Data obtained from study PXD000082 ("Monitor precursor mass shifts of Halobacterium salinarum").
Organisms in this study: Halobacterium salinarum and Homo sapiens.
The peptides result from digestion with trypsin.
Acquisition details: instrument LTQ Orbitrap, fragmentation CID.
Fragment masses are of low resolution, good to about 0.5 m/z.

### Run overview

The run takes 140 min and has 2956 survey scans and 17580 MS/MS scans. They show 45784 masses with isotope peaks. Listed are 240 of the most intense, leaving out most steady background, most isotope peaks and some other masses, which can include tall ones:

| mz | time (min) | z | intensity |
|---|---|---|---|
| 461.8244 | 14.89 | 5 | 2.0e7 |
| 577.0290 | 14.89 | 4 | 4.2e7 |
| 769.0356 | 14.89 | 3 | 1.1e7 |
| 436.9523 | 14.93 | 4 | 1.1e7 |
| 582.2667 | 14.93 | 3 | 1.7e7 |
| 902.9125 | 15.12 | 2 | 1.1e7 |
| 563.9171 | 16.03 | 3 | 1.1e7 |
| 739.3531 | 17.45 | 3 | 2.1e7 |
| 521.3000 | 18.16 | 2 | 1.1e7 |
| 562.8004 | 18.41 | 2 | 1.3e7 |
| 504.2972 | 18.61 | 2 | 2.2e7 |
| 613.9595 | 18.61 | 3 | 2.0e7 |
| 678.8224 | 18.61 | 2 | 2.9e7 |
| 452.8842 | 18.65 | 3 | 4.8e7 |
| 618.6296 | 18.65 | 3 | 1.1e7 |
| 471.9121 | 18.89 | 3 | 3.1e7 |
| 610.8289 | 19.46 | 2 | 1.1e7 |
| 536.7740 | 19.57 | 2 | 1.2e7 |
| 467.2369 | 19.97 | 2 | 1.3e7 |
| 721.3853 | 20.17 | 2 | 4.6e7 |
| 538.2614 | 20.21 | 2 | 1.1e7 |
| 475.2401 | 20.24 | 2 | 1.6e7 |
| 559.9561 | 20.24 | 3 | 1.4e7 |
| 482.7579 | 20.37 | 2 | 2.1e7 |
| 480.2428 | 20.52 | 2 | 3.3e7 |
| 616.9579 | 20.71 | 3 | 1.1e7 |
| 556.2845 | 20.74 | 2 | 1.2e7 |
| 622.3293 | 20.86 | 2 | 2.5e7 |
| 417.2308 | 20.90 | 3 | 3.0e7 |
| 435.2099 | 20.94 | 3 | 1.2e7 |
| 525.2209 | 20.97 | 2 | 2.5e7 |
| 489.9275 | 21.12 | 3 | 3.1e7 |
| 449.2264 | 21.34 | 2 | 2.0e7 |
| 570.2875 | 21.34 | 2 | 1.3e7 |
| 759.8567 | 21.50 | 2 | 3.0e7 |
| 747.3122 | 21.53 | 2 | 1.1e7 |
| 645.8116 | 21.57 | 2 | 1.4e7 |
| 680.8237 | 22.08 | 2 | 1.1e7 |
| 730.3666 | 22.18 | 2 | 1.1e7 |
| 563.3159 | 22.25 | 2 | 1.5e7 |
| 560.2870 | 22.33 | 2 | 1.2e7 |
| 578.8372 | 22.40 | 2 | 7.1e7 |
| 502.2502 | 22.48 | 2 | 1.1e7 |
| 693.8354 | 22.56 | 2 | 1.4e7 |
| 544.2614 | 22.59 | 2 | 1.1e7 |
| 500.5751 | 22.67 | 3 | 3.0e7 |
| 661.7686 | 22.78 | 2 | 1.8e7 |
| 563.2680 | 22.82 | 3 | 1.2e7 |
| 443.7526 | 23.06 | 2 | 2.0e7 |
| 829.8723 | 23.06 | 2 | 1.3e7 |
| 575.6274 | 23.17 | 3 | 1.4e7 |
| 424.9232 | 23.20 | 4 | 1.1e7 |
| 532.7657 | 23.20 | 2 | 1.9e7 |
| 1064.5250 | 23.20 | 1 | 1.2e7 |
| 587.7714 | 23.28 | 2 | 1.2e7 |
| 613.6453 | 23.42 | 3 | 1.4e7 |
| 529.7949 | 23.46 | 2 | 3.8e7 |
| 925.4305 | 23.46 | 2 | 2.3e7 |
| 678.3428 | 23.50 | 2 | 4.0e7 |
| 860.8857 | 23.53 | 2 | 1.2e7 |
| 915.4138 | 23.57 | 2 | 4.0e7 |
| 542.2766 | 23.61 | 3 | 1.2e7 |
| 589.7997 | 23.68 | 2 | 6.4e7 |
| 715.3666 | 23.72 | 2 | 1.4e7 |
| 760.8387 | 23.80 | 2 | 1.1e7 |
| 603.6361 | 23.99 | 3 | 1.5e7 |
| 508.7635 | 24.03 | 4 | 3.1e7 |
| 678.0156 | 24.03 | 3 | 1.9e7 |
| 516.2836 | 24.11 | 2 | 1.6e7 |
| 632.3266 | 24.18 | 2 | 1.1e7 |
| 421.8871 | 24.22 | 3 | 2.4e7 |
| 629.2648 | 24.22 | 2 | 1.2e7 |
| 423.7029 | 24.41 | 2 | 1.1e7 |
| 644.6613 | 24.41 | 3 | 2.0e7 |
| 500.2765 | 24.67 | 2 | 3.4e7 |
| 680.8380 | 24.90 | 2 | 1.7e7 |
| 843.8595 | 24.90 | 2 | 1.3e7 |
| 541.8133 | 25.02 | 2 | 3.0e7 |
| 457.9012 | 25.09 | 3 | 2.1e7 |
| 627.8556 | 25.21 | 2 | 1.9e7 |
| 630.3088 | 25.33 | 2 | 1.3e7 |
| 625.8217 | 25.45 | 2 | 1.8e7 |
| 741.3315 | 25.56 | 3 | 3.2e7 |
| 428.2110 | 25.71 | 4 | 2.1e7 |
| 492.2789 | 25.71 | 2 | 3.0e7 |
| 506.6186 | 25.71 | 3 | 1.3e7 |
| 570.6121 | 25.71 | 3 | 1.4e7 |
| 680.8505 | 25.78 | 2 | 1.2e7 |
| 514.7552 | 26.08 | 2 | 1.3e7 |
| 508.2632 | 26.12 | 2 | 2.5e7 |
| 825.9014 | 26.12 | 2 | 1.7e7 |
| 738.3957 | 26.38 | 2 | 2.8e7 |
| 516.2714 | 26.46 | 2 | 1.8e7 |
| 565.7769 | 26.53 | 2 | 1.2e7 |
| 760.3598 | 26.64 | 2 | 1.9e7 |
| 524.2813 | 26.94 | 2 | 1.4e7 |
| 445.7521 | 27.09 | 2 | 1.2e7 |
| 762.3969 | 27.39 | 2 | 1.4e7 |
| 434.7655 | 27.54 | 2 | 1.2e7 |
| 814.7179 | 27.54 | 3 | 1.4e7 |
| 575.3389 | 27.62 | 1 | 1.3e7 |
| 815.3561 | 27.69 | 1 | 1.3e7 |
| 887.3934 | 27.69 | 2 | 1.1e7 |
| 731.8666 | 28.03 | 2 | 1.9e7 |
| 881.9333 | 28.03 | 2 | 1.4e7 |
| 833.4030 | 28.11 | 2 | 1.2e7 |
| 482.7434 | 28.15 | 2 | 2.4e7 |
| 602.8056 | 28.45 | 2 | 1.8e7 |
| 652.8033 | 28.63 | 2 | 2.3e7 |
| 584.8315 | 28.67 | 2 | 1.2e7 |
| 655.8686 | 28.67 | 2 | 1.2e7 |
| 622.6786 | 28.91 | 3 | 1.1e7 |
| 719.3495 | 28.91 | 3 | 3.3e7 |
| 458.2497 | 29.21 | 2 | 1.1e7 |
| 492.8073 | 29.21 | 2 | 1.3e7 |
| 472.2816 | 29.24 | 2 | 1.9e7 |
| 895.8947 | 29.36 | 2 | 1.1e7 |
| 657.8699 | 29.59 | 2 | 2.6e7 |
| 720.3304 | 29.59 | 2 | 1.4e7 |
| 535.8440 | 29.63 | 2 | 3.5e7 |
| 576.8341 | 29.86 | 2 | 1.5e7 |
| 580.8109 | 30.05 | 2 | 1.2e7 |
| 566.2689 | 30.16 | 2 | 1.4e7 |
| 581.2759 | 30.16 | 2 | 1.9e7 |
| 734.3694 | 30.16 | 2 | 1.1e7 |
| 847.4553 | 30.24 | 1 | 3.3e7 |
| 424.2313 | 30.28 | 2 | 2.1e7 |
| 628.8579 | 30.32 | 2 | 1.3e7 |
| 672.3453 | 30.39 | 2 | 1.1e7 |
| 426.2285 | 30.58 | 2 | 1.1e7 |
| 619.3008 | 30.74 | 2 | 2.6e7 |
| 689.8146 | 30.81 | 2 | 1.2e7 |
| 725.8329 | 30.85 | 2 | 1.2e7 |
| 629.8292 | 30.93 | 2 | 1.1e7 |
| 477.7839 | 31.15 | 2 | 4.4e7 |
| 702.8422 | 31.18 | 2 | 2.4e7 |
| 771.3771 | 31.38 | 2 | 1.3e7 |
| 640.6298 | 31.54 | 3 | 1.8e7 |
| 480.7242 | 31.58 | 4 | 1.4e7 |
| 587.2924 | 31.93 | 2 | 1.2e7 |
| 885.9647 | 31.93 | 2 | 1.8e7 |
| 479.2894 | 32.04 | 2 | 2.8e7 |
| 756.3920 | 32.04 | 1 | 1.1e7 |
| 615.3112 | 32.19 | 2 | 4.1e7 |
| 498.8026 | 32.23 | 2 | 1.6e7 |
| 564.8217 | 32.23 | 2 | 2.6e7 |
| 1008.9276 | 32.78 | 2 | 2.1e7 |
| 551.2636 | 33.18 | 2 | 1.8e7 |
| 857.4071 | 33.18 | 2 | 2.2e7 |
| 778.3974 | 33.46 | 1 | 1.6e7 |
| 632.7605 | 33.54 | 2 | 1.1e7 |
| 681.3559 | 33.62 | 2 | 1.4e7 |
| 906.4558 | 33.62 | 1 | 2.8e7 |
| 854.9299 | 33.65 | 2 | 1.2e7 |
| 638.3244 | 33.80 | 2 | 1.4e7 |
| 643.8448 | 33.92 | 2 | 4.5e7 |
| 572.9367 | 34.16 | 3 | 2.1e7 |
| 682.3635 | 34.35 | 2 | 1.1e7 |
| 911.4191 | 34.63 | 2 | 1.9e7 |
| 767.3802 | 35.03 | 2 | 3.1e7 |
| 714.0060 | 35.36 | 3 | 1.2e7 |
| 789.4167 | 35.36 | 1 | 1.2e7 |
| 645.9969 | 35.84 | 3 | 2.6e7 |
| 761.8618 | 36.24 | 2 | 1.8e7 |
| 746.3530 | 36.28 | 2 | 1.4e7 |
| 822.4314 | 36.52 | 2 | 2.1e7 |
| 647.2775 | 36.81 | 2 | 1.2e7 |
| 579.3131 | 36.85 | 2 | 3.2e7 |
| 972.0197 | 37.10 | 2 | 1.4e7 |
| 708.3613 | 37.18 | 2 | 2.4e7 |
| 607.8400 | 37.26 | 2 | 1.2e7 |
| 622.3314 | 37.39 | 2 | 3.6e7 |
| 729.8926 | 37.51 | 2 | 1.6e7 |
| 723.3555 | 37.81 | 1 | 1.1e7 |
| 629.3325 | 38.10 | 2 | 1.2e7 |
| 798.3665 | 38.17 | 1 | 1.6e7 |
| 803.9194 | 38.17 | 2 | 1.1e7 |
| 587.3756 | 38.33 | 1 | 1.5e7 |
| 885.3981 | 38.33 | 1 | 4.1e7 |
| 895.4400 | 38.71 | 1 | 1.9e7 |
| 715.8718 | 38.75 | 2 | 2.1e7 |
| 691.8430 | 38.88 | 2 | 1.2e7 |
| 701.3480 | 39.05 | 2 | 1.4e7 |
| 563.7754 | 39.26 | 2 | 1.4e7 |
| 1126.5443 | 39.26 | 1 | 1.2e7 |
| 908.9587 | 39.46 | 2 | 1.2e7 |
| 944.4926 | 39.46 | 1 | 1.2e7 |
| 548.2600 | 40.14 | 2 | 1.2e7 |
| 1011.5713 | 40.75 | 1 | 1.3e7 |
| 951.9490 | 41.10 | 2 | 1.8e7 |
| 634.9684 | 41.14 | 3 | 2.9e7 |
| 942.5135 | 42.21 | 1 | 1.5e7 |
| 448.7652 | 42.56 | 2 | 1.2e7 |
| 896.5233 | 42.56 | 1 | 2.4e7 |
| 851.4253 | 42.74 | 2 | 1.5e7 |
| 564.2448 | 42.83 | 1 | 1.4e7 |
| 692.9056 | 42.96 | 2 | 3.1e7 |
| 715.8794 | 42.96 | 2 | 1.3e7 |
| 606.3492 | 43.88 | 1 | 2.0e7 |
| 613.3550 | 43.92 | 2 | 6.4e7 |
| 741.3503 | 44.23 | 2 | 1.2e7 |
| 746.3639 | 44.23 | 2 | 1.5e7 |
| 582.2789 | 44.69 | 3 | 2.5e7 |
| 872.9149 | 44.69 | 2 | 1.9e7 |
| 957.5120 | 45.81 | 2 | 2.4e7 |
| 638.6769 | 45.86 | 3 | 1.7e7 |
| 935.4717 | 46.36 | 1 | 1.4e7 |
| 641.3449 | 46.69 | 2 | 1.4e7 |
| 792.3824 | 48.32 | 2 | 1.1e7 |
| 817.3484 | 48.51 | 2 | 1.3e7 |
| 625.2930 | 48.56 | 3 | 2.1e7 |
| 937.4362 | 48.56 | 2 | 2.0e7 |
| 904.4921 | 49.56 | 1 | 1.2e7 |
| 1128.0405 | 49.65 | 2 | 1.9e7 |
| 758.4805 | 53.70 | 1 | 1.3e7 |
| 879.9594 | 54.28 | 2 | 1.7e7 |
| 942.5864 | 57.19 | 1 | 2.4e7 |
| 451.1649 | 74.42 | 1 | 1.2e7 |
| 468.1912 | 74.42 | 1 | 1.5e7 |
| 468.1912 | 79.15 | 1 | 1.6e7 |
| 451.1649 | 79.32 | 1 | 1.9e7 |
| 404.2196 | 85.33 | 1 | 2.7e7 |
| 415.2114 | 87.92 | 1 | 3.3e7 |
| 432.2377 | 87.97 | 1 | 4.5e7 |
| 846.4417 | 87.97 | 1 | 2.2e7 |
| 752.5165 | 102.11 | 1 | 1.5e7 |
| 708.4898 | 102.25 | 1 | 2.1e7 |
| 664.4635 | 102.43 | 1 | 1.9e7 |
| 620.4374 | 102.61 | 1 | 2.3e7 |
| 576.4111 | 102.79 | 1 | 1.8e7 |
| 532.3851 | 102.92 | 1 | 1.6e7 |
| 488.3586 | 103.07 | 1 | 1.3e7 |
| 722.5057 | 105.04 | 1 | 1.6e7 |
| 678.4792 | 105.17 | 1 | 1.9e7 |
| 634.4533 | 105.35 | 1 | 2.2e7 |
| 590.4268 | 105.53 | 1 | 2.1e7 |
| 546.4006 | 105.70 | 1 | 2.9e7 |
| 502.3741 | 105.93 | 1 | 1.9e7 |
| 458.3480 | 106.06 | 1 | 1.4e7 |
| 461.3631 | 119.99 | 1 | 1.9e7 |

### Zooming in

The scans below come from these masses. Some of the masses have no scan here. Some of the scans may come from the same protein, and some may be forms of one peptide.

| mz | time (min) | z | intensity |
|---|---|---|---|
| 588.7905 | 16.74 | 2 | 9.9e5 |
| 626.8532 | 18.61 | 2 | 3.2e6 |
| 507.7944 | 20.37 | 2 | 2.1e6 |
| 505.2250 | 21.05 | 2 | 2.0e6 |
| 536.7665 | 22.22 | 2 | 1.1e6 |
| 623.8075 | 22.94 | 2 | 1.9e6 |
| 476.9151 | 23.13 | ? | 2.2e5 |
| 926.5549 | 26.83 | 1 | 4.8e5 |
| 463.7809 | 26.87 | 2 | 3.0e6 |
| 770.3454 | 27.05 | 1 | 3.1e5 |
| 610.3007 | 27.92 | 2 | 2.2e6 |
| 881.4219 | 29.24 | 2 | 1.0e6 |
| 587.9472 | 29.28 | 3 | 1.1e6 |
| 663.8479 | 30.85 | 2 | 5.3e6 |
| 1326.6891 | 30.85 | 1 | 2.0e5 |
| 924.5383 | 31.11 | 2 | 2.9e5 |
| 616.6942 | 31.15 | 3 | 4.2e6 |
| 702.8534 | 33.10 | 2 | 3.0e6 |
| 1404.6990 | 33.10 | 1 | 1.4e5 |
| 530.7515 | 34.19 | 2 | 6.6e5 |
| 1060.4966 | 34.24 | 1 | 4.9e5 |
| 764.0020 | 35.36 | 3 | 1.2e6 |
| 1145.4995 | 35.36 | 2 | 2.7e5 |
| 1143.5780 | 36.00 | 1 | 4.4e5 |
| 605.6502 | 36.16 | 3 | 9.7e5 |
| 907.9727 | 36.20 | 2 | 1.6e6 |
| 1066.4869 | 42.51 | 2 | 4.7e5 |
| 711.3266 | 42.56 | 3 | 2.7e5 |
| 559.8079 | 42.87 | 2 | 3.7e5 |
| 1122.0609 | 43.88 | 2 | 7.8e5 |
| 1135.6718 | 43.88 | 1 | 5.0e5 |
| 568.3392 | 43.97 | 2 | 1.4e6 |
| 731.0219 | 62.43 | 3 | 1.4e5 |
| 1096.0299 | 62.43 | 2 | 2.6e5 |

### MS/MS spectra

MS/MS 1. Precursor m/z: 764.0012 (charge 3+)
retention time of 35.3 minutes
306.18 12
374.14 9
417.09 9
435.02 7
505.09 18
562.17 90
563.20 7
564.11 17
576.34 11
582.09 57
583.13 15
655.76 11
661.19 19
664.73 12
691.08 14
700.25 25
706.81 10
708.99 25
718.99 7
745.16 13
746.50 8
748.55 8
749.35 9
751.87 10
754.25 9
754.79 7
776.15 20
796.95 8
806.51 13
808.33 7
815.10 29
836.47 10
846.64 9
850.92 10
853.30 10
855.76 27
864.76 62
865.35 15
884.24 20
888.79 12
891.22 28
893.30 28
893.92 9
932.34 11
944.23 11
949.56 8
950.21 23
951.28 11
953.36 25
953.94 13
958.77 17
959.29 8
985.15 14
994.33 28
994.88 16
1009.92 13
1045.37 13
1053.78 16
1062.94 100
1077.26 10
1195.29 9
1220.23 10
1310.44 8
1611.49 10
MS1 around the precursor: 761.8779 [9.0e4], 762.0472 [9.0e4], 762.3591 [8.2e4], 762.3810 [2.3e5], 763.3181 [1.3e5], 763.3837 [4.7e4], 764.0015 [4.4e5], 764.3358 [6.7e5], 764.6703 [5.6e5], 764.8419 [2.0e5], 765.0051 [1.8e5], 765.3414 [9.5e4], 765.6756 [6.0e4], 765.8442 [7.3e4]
Proposed sequence: EAAIEALRDDEDADDVGMAHF
Chance of being right: 99%
Protein: Protein CdcH (cdcH, Q9HPF0)
Assigned peaks: 374.14 -> y3, 505.09 -> y4, 562.17 -> y5, 661.19 -> y6, 776.15 -> y7, 891.22 -> y8, 1077.26 -> y10, 718.99 -> y13(2+), 796.95 -> y14(2+), 853.30 -> y15(2+), 888.79 -> y16(2+), 953.36 -> y17(2+), 1009.92 -> y18(2+), 1045.37 -> y19(2+), 664.73 -> b12(2+), 700.25 -> b13(2+), 815.10 -> b15(2+), 864.76 -> b16(2+), 893.30 -> b17(2+), 958.77 -> b18(2+), 994.33 -> b19(2+), 1062.94 -> b20(2+), 1310.44 -> b12-18, 655.76 -> b12-18(2+), 855.76 -> b16-18(2+), 884.24 -> b17-18(2+), 944.23 -> y9-18 or y17-18(2+), 563.20 -> y5 13C

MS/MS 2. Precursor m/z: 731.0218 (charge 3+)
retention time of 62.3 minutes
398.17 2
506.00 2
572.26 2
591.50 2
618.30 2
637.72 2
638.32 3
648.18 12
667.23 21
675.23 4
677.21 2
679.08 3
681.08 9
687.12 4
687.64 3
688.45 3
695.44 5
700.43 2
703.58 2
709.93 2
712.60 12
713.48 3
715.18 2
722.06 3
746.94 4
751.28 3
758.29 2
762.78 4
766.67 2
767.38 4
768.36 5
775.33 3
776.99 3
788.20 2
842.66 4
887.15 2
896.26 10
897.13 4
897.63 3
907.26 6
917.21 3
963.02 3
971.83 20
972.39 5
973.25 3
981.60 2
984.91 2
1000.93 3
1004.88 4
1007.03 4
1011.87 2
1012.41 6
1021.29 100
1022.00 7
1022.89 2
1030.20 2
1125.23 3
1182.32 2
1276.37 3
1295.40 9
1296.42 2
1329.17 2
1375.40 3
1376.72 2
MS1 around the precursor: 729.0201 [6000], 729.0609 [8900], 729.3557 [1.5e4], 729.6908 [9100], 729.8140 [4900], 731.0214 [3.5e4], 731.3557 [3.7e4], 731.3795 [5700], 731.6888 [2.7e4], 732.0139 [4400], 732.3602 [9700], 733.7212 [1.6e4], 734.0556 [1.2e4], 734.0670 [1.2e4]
Proposed sequence: VVNQLLTELDGLEEMEEVM
Chance of being right: 90%
Protein: Protein CdcH (cdcH, Q9HPF0)
Assigned peaks: 896.26 -> y7, 667.23 -> b6, 1295.40 -> b12, 648.18 -> b12(2+), 712.60 -> b13(2+), 907.26 -> b16(2+), 971.83 -> b17(2+), 1021.29 -> b18(2+), 751.28 -> b7-17, 897.13 -> y7 13C, 1296.42 -> b12 13C

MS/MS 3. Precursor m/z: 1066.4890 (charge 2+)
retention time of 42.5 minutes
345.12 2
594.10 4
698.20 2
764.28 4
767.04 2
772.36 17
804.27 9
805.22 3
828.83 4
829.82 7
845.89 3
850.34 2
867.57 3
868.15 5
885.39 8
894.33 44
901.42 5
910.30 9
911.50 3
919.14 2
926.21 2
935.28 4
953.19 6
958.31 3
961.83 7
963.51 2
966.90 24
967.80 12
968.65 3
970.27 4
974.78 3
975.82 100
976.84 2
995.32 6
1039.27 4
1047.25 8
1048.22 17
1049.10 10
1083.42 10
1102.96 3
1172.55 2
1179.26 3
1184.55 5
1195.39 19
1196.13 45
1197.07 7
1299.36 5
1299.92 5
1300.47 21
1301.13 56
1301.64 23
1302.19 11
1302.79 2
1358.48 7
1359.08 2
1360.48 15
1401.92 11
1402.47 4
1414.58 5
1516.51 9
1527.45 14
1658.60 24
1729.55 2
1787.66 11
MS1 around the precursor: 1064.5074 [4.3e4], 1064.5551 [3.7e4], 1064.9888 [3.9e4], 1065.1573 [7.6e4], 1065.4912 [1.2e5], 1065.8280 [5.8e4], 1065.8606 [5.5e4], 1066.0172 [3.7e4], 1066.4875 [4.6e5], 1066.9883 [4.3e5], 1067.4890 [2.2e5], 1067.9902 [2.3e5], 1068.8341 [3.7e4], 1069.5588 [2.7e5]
Proposed sequence: AAMENVRPTITDDLMEYY
Chance of being right: 99%
Protein: Protein CdcH (cdcH, Q9HPF0)
Assigned peaks: 345.12 -> y2, 1360.48 -> y11, 1516.51 -> y12, 1729.55 -> y14, 995.32 -> y16(2+), 772.36 -> b7, 970.27 -> b9, 1083.42 -> b10, 1184.55 -> b11, 1299.36 -> b12, 1414.58 -> b13, 1527.45 -> b14, 1658.60 -> b15, 1787.66 -> b16, 894.33 -> b16(2+), 975.82 -> b17(2+), 885.39 -> b16-18(2+), 966.90 -> b17-18(2+)

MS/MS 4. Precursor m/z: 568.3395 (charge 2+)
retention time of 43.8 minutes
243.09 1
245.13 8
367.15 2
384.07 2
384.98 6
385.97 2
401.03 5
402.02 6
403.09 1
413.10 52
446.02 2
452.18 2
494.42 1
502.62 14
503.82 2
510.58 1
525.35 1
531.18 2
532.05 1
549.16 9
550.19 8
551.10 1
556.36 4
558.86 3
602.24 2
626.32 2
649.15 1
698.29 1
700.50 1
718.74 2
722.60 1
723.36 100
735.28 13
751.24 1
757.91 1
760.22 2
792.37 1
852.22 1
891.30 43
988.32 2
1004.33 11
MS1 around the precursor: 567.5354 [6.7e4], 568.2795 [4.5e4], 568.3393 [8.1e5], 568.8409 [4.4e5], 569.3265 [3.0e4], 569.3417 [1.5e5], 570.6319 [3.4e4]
Proposed sequence: LGIEPPQGVLL
Chance of being right: 99%
Protein: Protein CdcH (cdcH, Q9HPF0)
Assigned peaks: 245.13 -> y2, 401.03 -> y4, 723.36 -> y7, 413.10 -> b4, 735.28 -> b7, 891.30 -> b9, 1004.33 -> b10, 384.07 -> y4-17, 384.98 -> a4

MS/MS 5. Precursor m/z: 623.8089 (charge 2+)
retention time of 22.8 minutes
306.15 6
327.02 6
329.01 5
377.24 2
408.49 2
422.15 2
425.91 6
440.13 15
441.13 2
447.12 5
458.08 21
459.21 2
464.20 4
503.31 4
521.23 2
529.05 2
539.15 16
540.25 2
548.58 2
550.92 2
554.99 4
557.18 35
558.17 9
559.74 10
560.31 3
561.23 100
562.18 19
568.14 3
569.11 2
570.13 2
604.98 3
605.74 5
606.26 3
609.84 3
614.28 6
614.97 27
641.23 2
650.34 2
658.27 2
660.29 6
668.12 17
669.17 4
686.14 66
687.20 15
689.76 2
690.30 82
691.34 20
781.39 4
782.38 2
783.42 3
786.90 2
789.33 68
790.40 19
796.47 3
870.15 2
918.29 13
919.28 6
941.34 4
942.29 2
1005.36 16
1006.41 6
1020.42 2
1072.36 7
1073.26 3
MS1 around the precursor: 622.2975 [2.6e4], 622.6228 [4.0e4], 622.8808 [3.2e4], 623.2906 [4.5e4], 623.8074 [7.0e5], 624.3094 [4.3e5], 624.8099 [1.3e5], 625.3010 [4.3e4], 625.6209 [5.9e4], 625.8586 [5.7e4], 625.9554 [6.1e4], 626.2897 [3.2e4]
Proposed sequence: GALSEVEPSAMR
Chance of being right: 99%
Protein: Protein CdcH (cdcH, Q9HPF0)
Assigned peaks: 306.15 -> y2, 377.24 -> y3, 464.20 -> y4, 561.23 -> y5, 690.30 -> y6, 789.33 -> y7, 918.29 -> y8, 1005.36 -> y9, 559.74 -> y10(2+), 329.01 -> b4, 458.08 -> b5, 557.18 -> b6, 686.14 -> b7, 783.42 -> b8, 941.34 -> b10, 1072.36 -> b11, 447.12 -> y4-17, 440.13 -> b5-18, 539.15 -> b6-18, 668.12 -> b7-18, 658.27 -> a7, 614.97 -> precursor-18(2+), 459.21 -> b5 13C, 540.25 -> b6-18 13C, 558.17 -> b6 13C, 562.18 -> y5 13C, 669.17 -> b7-18 13C, 687.20 -> b7 13C, 691.34 -> y6 13C, 790.40 -> y7 13C, 919.28 -> y8 13C, 942.29 -> b10 13C, 1006.41 -> y9 13C, 1073.26 -> b11 13C

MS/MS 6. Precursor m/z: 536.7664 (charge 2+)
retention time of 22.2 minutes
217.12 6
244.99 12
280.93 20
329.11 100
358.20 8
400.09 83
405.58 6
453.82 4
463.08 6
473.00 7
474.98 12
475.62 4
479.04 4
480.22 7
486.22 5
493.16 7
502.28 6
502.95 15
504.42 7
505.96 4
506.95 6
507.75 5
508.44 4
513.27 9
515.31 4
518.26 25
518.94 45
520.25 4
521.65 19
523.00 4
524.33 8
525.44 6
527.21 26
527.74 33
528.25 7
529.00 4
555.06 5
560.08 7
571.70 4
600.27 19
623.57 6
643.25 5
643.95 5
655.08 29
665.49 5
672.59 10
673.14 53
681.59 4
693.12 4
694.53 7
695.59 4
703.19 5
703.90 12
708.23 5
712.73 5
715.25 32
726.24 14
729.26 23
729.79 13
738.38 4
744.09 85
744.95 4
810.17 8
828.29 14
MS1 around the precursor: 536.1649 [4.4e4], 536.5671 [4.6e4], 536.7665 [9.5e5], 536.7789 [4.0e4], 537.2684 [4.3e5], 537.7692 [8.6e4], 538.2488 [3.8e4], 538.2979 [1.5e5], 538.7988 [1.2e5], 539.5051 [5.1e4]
Proposed sequence: DELDSLAPGR
Chance of being right: 99%
Protein: Protein CdcH (cdcH, Q9HPF0)
Assigned peaks: 329.11 -> y3, 400.09 -> y4, 513.27 -> y5, 600.27 -> y6, 715.25 -> y7, 828.29 -> y8, 244.99 -> b2, 473.00 -> b4, 560.08 -> b5, 673.14 -> b6, 726.24 -> b7-18, 358.20 -> b3 or y7(2+), 527.74 -> precursor-18(2+)

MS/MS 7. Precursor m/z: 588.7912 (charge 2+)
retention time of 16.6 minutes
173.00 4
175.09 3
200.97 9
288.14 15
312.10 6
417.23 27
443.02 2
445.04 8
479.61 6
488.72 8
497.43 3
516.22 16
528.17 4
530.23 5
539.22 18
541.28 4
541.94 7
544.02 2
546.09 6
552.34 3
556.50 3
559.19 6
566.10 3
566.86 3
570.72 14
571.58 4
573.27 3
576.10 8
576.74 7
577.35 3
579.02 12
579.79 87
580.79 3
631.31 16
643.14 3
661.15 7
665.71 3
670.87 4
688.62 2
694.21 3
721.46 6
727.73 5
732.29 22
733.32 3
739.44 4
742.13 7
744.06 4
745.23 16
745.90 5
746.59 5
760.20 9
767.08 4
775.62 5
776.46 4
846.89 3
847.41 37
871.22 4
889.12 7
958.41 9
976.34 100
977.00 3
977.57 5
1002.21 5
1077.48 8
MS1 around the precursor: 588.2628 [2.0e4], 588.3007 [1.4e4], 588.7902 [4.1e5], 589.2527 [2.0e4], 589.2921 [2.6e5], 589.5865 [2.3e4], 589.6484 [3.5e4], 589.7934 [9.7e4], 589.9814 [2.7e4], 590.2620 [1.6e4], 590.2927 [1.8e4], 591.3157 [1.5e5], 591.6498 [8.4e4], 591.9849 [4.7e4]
Proposed sequence: VTEDTDVELR
Chance of being right: 99%
Protein: Protein CdcH (cdcH, Q9HPF0)
Assigned peaks: 175.09 -> y1, 288.14 -> y2, 417.23 -> y3, 516.22 -> y4, 631.31 -> y5, 732.29 -> y6, 847.41 -> y7, 976.34 -> y8, 1077.48 -> y9, 539.22 -> y9(2+), 200.97 -> b2, 445.04 -> b4, 546.09 -> b5, 661.15 -> b6, 760.20 -> b7, 958.41 -> y8-18, 312.10 -> b3-18, 528.17 -> b5-18, 643.14 -> b6-18, 742.13 -> b7-18, 871.22 -> b8-18, 173.00 -> a2, 579.79 -> precursor-18(2+), 733.32 -> y6 13C

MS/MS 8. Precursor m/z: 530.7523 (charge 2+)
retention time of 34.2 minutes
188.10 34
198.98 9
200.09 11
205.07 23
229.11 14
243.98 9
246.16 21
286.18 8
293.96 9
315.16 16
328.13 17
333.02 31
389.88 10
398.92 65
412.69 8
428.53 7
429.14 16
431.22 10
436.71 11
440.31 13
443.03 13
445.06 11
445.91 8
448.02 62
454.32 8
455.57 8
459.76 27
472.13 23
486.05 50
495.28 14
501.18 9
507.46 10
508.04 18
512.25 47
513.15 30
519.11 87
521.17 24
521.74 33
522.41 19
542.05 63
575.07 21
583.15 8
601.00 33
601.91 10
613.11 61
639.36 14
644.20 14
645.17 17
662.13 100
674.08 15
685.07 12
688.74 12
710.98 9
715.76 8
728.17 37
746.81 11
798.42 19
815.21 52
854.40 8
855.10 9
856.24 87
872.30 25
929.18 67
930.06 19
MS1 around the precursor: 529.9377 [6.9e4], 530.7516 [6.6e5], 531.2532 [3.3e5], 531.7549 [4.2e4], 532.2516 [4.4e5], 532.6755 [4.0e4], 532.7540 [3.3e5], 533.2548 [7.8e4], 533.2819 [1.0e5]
Proposed sequence: GMPLSDDVNL
Chance of being right: 99%
Protein: Protein CdcH (cdcH, Q9HPF0)
Assigned peaks: 575.07 -> y5, 662.13 -> y6, 872.30 -> y8, 398.92 -> b4, 486.05 -> b5, 601.00 -> b6, 815.21 -> b8, 929.18 -> b9, 443.03 -> y4-17, 583.15 -> b6-18, 521.74 -> precursor-18(2+), 601.91 -> b6 13C, 930.06 -> b9 13C

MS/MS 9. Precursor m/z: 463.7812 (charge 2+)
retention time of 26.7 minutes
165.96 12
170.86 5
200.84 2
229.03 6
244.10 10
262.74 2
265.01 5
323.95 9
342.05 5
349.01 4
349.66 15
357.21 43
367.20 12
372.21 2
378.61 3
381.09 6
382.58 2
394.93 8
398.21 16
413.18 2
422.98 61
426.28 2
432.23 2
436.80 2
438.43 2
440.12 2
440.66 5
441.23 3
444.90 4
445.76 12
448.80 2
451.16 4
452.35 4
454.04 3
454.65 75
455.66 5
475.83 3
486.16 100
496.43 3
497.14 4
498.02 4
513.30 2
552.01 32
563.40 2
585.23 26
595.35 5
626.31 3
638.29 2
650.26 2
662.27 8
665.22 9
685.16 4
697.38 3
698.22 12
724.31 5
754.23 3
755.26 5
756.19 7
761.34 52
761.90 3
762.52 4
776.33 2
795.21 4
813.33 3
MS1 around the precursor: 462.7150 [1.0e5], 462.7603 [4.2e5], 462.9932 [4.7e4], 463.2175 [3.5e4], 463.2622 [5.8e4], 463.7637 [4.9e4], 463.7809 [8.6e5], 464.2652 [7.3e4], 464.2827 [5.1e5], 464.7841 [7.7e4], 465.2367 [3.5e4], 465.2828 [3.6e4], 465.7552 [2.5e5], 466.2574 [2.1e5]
Proposed sequence: EVLVELPK
Chance of being right: 98%
Protein: Protein CdcH (cdcH, Q9HPF0)
Assigned peaks: 244.10 -> y2, 357.21 -> y3, 486.16 -> y4, 585.23 -> y5, 698.22 -> y6, 349.66 -> y6(2+), 229.03 -> b2, 342.05 -> b3, 441.23 -> b4, 665.22 -> b6-18, 454.65 -> precursor-18(2+)

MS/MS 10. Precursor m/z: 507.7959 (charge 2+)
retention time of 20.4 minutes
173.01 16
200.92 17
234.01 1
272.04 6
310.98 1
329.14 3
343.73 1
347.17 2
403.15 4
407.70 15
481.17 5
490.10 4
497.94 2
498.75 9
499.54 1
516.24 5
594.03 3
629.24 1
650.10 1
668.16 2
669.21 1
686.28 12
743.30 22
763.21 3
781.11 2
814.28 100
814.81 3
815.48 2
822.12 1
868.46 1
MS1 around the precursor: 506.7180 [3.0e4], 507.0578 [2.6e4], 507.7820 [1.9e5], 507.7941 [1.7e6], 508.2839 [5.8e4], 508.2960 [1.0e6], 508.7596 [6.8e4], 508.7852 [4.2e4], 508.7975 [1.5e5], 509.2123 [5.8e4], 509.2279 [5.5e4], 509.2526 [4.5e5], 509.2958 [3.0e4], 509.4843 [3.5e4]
Proposed sequence: SIAGPEIISK
Chance of being right: 99%
Protein: Protein CdcH (cdcH, Q9HPF0)
Assigned peaks: 234.01 -> y2, 347.17 -> y3, 686.28 -> y6, 743.30 -> y7, 814.28 -> y8, 407.70 -> y8(2+), 200.92 -> b2, 272.04 -> b3, 763.21 -> b8-18, 173.01 -> a2, 498.75 -> precursor-18(2+)

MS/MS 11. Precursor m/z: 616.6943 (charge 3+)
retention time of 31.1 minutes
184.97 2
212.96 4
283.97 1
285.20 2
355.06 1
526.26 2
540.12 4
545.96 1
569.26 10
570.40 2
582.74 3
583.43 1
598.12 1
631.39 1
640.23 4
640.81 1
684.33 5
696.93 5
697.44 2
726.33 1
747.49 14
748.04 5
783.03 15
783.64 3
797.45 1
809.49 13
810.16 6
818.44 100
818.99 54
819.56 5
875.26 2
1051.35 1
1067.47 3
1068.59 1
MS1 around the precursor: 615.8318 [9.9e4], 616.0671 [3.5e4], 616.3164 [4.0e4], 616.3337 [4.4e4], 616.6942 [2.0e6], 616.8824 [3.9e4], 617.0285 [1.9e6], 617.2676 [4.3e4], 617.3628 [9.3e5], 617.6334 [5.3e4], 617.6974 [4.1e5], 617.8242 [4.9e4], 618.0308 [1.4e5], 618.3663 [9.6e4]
Proposed sequence: VIAATNRPDIIDPALIR
Chance of being right: 99%
Protein: Protein CdcH (cdcH, Q9HPF0)
Assigned peaks: 569.26 -> y5, 684.33 -> y6, 797.45 -> y7, 696.93 -> y12(2+), 747.49 -> y13(2+), 783.03 -> y14(2+), 818.44 -> y15(2+), 212.96 -> b2, 726.33 -> b7, 582.74 -> b11(2+), 640.23 -> b12(2+), 809.49 -> y15-18(2+), 570.40 -> y5 13C

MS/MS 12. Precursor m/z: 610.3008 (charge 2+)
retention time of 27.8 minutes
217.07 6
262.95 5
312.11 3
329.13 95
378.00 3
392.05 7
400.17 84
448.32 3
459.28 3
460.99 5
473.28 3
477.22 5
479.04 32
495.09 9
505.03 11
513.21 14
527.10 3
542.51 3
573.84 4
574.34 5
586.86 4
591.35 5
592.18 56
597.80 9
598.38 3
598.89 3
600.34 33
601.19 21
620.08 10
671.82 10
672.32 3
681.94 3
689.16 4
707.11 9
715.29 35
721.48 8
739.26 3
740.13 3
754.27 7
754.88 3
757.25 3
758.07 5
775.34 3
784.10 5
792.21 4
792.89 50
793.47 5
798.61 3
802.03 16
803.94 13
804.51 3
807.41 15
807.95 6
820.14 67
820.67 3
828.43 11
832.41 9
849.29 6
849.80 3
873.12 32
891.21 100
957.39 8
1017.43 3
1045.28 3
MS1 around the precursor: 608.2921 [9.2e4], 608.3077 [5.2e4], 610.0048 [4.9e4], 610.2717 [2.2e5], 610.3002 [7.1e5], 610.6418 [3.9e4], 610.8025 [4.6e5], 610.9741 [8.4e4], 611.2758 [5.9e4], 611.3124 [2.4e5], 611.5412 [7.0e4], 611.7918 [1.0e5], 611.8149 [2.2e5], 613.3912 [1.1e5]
Relative to scan 6, this peptide measures about 147.07 Da heavier. Shared peaks include that scan's y3, y4, y5, y6, y7 and y8. Shifted by that mass: scan 6's b2 to 392.05 (b3 here), b4 to 620.08 (b5 here), b5 to 707.11 (b6 here), b6 to 820.14 (b7 here).
Proposed sequence: FDELDSLAPGR
Chance of being right: 99%
Protein: Protein CdcH (cdcH, Q9HPF0)
Assigned peaks: 329.13 -> y3, 400.17 -> y4, 513.21 -> y5, 600.34 -> y6, 715.29 -> y7, 828.43 -> y8, 957.39 -> y9, 479.04 -> y9(2+), 262.95 -> b2, 392.05 -> b3, 505.03 -> b4, 620.08 -> b5, 707.11 -> b6, 820.14 -> b7, 891.21 -> b8, 1045.28 -> b10, 312.11 -> y3-17, 689.16 -> b6-18, 477.22 -> a4, 1017.43 -> a10

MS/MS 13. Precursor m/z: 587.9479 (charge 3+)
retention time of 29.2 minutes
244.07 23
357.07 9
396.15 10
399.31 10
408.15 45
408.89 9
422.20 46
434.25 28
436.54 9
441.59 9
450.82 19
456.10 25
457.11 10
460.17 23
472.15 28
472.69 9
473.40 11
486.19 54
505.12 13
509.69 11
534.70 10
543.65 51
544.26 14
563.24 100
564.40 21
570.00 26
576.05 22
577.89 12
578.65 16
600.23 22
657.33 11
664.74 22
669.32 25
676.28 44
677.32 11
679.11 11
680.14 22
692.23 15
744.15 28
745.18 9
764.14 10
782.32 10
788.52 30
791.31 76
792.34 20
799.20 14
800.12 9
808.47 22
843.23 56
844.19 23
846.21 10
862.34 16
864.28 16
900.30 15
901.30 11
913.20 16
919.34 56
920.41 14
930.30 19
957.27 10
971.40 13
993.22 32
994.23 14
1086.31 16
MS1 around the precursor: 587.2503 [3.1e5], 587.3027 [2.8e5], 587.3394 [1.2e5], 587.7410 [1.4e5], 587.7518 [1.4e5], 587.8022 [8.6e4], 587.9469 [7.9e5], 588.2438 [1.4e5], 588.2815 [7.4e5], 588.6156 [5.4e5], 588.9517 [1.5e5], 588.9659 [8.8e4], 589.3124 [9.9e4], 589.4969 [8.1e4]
Proposed sequence: ADDTHGFVGADIESLSK
Chance of being right: 99%
Protein: Protein CdcH (cdcH, Q9HPF0)
Assigned peaks: 434.25 -> y4, 563.24 -> y5, 676.28 -> y6, 791.31 -> y7, 396.15 -> y7(2+), 862.34 -> y8, 919.34 -> y9, 460.17 -> y9(2+), 509.69 -> y10(2+), 788.52 -> y15(2+), 744.15 -> b7, 843.23 -> b8, 422.20 -> b8(2+), 900.30 -> b9, 450.82 -> b9(2+), 971.40 -> b10, 486.19 -> b10(2+), 1086.31 -> b11, 543.65 -> b11(2+), 600.23 -> b12(2+), 664.74 -> b13(2+), 808.47 -> b16(2+), 441.59 -> b9-18(2+), 564.40 -> y5 13C, 677.32 -> y6 13C, 745.18 -> b7 13C, 792.34 -> y7 13C, 844.19 -> b8 13C, 901.30 -> b9 13C, 920.41 -> y9 13C

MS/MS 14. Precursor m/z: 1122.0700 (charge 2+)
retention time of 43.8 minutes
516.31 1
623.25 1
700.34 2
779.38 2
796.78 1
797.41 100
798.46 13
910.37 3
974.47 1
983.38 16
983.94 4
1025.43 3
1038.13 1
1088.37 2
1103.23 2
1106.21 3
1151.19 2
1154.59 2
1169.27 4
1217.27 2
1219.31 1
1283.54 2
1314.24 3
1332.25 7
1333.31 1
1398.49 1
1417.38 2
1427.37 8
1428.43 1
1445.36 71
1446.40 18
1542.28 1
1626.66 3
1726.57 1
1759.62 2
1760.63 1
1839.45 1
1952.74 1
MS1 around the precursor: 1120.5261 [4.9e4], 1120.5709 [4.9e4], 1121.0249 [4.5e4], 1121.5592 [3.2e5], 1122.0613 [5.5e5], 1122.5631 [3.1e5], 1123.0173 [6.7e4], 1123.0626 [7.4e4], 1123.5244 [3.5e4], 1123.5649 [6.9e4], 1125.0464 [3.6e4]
Proposed sequence: YLPEIDLDEEDIPPSLIDR as its M+1 isotope
Chance of being right: 90%
Protein: Protein CdcH (cdcH, Q9HPF0)
Assigned peaks: 700.34 -> y6, 797.41 -> y7, 910.37 -> y8, 1025.43 -> y9, 1626.66 -> y14, 983.38 -> y17(2+), 1088.37 -> b9, 1217.27 -> b10, 1332.25 -> b11, 1445.36 -> b12, 779.38 -> y7-18, 1314.24 -> b11-18, 1427.37 -> b12-18, 798.46 -> y7 13C, 1333.31 -> b11 13C, 1428.43 -> b12-18 13C, 1446.40 -> b12 13C

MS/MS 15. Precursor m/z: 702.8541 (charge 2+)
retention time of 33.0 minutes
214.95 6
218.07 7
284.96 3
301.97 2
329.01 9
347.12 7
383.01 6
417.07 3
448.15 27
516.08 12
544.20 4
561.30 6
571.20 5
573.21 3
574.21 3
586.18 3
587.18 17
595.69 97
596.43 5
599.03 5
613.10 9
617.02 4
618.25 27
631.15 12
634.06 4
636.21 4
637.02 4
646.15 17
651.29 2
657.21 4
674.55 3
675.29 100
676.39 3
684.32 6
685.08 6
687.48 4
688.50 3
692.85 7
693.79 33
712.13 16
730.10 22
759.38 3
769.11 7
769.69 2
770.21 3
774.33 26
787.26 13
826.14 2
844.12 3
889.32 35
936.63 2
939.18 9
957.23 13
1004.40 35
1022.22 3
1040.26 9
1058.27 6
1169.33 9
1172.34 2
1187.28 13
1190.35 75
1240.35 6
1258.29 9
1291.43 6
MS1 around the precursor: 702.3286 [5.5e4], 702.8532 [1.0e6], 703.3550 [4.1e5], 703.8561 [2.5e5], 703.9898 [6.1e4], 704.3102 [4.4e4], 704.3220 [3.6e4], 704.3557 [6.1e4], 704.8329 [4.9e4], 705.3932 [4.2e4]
Proposed sequence: ITWDDVGGLTEAK
Chance of being right: 99%
Protein: Protein CdcH (cdcH, Q9HPF0)
Assigned peaks: 218.07 -> y2, 347.12 -> y3, 448.15 -> y4, 561.30 -> y5, 618.25 -> y6, 675.29 -> y7, 774.33 -> y8, 889.32 -> y9, 1004.40 -> y10, 1190.35 -> y11, 595.69 -> y11(2+), 1291.43 -> y12, 646.15 -> y12(2+), 214.95 -> b2, 516.08 -> b4, 631.15 -> b5, 730.10 -> b6, 787.26 -> b7, 844.12 -> b8, 957.23 -> b9, 1058.27 -> b10, 544.20 -> y5-17, 657.21 -> y7-18, 1172.34 -> y11-18, 383.01 -> b3-18, 613.10 -> b5-18, 712.13 -> b6-18, 1040.26 -> b10-18, 1169.33 -> b11-18, 329.01 -> y3-18 or y7-18(2+), 693.79 -> precursor-18(2+), 676.39 -> y7 13C

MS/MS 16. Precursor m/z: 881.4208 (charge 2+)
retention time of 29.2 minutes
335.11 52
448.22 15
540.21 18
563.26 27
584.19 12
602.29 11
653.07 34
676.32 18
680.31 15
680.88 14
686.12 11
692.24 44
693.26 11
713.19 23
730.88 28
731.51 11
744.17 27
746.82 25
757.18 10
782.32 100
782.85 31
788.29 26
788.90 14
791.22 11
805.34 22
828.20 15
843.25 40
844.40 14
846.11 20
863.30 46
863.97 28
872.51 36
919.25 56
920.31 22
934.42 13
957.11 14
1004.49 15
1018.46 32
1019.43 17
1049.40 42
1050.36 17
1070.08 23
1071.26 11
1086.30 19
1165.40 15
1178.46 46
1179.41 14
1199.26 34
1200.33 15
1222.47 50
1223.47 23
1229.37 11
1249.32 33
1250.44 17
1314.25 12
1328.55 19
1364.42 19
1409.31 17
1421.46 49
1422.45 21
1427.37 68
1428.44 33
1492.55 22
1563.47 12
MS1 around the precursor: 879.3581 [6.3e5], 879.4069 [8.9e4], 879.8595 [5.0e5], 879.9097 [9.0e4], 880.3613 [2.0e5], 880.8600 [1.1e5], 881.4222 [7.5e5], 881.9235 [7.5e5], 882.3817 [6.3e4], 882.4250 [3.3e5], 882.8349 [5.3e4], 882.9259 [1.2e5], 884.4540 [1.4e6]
The same neutral mass as scan 13, in a different charge state and at about the same time. Shared peaks include scan 13's b7, b8, b11, y5, y6, y7, y9 and y15(2+).
Proposed sequence: ADDTHGFVGADIESLSK
Chance of being right: 99%
Protein: Protein CdcH (cdcH, Q9HPF0)
Assigned peaks: 563.26 -> y5, 676.32 -> y6, 791.22 -> y7, 919.25 -> y9, 1018.46 -> y10, 1165.40 -> y11, 1222.47 -> y12, 680.31 -> y13(2+), 730.88 -> y14(2+), 788.29 -> y15(2+), 846.11 -> y16(2+), 540.21 -> b5, 744.17 -> b7, 843.25 -> b8, 1086.30 -> b11, 1199.26 -> b12, 1328.55 -> b13, 872.51 -> precursor-18(2+), 844.40 -> b8 13C, 920.31 -> y9 13C, 1019.43 -> y10 13C, 1200.33 -> b12 13C, 1223.47 -> y12 13C

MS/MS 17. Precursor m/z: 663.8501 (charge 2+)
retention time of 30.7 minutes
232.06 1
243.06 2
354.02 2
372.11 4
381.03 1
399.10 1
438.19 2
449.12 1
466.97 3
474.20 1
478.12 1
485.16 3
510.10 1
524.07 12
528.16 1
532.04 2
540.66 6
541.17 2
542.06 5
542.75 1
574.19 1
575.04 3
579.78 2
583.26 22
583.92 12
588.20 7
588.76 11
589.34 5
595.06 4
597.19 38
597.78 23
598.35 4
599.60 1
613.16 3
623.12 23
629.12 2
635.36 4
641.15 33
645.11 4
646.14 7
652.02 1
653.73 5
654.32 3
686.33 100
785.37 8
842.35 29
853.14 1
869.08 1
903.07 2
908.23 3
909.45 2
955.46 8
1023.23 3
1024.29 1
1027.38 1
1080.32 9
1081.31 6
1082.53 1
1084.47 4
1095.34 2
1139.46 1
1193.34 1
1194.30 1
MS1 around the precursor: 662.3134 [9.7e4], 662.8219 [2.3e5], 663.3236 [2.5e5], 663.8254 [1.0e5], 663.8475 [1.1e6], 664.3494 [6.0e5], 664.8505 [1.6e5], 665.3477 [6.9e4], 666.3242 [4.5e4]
Proposed sequence: EIEIGVPDEIGR
Chance of being right: 99%
Protein: Protein CdcH (cdcH, Q9HPF0)
Assigned peaks: 232.06 -> y2, 474.20 -> y4, 686.33 -> y6, 785.37 -> y7, 842.35 -> y8, 955.46 -> y9, 1084.47 -> y10, 372.11 -> b3, 485.16 -> b4, 641.15 -> b6, 354.02 -> b3-18, 524.07 -> b5-18

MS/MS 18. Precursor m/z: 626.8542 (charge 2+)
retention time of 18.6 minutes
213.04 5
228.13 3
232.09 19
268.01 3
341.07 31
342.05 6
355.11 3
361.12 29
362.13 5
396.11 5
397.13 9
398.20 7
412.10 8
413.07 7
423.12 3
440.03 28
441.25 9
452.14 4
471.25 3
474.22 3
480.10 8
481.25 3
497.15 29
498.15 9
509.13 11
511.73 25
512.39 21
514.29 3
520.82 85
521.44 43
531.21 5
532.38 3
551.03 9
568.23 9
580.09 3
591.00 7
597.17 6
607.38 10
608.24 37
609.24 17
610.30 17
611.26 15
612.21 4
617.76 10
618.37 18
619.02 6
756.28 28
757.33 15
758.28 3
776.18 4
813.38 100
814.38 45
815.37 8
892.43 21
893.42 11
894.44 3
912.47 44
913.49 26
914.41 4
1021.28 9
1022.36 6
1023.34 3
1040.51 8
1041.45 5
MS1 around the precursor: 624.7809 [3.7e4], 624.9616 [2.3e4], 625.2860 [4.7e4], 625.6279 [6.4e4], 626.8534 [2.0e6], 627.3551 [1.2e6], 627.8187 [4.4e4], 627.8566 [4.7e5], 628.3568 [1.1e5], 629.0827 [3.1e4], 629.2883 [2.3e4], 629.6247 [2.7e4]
Proposed sequence: LVQVGQPGIEGR
Chance of being right: 99%
Protein: Protein CdcH (cdcH, Q9HPF0)
Assigned peaks: 232.09 -> y2, 361.12 -> y3, 474.22 -> y4, 531.21 -> y5, 756.28 -> y7, 813.38 -> y8, 912.47 -> y9, 1040.51 -> y10, 520.82 -> y10(2+), 213.04 -> b2, 341.07 -> b3, 497.15 -> b5, 892.43 -> b9, 610.30 -> y6-18, 511.73 -> y10-18(2+), 423.12 -> b4-17, 480.10 -> b5-17, 608.24 -> b6-17, 412.10 -> a4, 617.76 -> precursor-18(2+), 362.13 -> y3 13C, 481.25 -> b5-17 13C, 498.15 -> b5 13C, 609.24 -> b6-17 13C, 757.33 -> y7 13C, 814.38 -> y8 13C, 893.42 -> b9 13C, 913.49 -> y9 13C, 1041.45 -> y10 13C

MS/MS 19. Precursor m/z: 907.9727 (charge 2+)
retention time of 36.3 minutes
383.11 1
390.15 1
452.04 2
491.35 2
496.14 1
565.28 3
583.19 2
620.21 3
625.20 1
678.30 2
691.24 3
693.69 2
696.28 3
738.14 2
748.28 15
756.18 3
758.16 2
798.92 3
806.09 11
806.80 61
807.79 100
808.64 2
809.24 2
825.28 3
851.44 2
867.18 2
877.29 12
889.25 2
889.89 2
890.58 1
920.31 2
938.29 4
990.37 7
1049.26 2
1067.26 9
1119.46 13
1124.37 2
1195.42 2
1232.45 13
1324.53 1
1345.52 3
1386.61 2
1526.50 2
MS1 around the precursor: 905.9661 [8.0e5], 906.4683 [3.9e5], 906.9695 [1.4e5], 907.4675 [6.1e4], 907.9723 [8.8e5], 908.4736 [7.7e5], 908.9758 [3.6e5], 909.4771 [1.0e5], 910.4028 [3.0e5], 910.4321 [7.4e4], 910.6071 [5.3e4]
Proposed sequence: LSPGDIIEIEGAETTAAK
Chance of being right: 99%
Protein: Protein CdcH (cdcH, Q9HPF0)
Assigned peaks: 390.15 -> y4, 491.35 -> y5, 620.21 -> y6, 691.24 -> y7, 748.28 -> y8, 877.29 -> y9, 990.37 -> y10, 1119.46 -> y11, 1232.45 -> y12, 1345.52 -> y13, 807.79 -> y16(2+), 851.44 -> y17(2+), 583.19 -> b6, 696.28 -> b7, 825.28 -> b8, 938.29 -> b9, 1067.26 -> b10, 1124.37 -> b11, 1324.53 -> b13, 798.92 -> y16-18(2+), 452.04 -> b5-18, 565.28 -> b6-18, 678.30 -> b7-18, 920.31 -> b9-18

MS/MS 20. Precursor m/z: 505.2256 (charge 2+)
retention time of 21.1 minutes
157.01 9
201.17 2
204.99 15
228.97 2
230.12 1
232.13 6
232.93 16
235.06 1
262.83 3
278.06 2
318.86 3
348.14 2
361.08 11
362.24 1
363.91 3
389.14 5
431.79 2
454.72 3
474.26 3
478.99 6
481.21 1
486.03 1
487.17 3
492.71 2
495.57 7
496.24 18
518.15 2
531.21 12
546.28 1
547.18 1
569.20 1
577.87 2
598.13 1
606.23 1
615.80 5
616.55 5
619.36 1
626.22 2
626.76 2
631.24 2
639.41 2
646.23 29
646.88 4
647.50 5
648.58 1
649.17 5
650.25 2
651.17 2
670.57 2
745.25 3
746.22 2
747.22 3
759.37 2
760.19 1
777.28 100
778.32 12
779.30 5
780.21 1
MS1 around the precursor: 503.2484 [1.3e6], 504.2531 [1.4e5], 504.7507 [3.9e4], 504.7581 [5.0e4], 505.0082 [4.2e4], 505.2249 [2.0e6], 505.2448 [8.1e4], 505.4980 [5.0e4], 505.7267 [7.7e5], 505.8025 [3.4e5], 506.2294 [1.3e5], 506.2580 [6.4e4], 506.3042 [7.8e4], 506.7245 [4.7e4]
Proposed sequence: TMMDGLEGR
Chance of being right: 99%
Protein: Protein CdcH (cdcH, Q9HPF0)
Assigned peaks: 232.13 -> y2, 361.08 -> y3, 474.26 -> y4, 531.21 -> y5, 646.23 -> y6, 777.28 -> y7, 389.14 -> y7(2+), 454.72 -> y8(2+), 232.93 -> b2, 363.91 -> b3, 478.99 -> b4, 649.17 -> b6, 157.01 -> y1-18, 204.99 -> a2, 496.24 -> precursor-18(2+), 362.24 -> y3 13C, 650.25 -> b6 13C

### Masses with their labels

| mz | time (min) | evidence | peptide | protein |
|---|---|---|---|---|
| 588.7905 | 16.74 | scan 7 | VTEDTDVELR | cdcH |
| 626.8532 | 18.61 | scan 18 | LVQVGQPGIEGR | cdcH |
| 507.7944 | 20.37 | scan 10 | SIAGPEIISK | cdcH |
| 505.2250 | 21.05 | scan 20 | TMMDGLEGR | cdcH |
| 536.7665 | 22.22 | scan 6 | DELDSLAPGR | cdcH |
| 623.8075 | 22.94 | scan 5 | GALSEVEPSAMR | cdcH |
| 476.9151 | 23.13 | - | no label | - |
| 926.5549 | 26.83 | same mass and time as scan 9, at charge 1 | EVLVELPK | cdcH |
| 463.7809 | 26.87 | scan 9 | EVLVELPK | cdcH |
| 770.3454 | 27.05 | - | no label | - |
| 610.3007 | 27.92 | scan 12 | FDELDSLAPGR | cdcH |
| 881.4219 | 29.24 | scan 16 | ADDTHGFVGADIESLSK | cdcH |
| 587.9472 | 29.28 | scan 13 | ADDTHGFVGADIESLSK | cdcH |
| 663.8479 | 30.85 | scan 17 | EIEIGVPDEIGR | cdcH |
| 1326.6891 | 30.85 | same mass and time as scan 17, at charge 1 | EIEIGVPDEIGR | cdcH |
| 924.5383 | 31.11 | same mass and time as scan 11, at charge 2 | VIAATNRPDIIDPALIR | cdcH |
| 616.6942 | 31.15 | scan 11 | VIAATNRPDIIDPALIR | cdcH |
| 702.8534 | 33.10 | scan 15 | ITWDDVGGLTEAK | cdcH |
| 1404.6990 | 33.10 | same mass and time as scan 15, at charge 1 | ITWDDVGGLTEAK | cdcH |
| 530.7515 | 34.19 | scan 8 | GMPLSDDVNL | cdcH |
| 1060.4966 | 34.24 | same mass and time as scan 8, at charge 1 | GMPLSDDVNL | cdcH |
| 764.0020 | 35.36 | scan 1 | EAAIEALRDDEDADDVGMAHF | cdcH |
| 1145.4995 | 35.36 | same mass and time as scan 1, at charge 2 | EAAIEALRDDEDADDVGMAHF | cdcH |
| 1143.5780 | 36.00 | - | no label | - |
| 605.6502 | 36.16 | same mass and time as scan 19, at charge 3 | LSPGDIIEIEGAETTAAK | cdcH |
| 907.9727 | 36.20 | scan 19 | LSPGDIIEIEGAETTAAK | cdcH |
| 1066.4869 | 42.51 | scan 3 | AAMENVRPTITDDLMEYY | cdcH |
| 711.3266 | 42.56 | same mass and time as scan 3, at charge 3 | AAMENVRPTITDDLMEYY | cdcH |
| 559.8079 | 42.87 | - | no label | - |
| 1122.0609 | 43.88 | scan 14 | YLPEIDLDEEDIPPSLIDR as its M+1 isotope | cdcH |
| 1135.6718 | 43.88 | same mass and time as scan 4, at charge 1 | LGIEPPQGVLL | cdcH |
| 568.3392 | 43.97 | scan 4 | LGIEPPQGVLL | cdcH |
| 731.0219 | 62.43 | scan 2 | VVNQLLTELDGLEEMEEVM | cdcH |
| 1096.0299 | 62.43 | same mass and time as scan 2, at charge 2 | VVNQLLTELDGLEEMEEVM | cdcH |

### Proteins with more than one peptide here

- Scans 1, 2, 3, 4, 5, 6, 7, 8, 9, 10, 11, 12, 13, 14, 15, 16, 17, 18, 19 and 20: 19 peptides of Protein CdcH (cdcH, Q9HPF0). These scans cover residues 33-50, 163-172, 218-228, 253-262, 315-323, 351-362, 372-381, 385-401, 411-429, 439-471, 561-571, 583-618, 625-636, 676-696 and 698-715 of its 742 residues.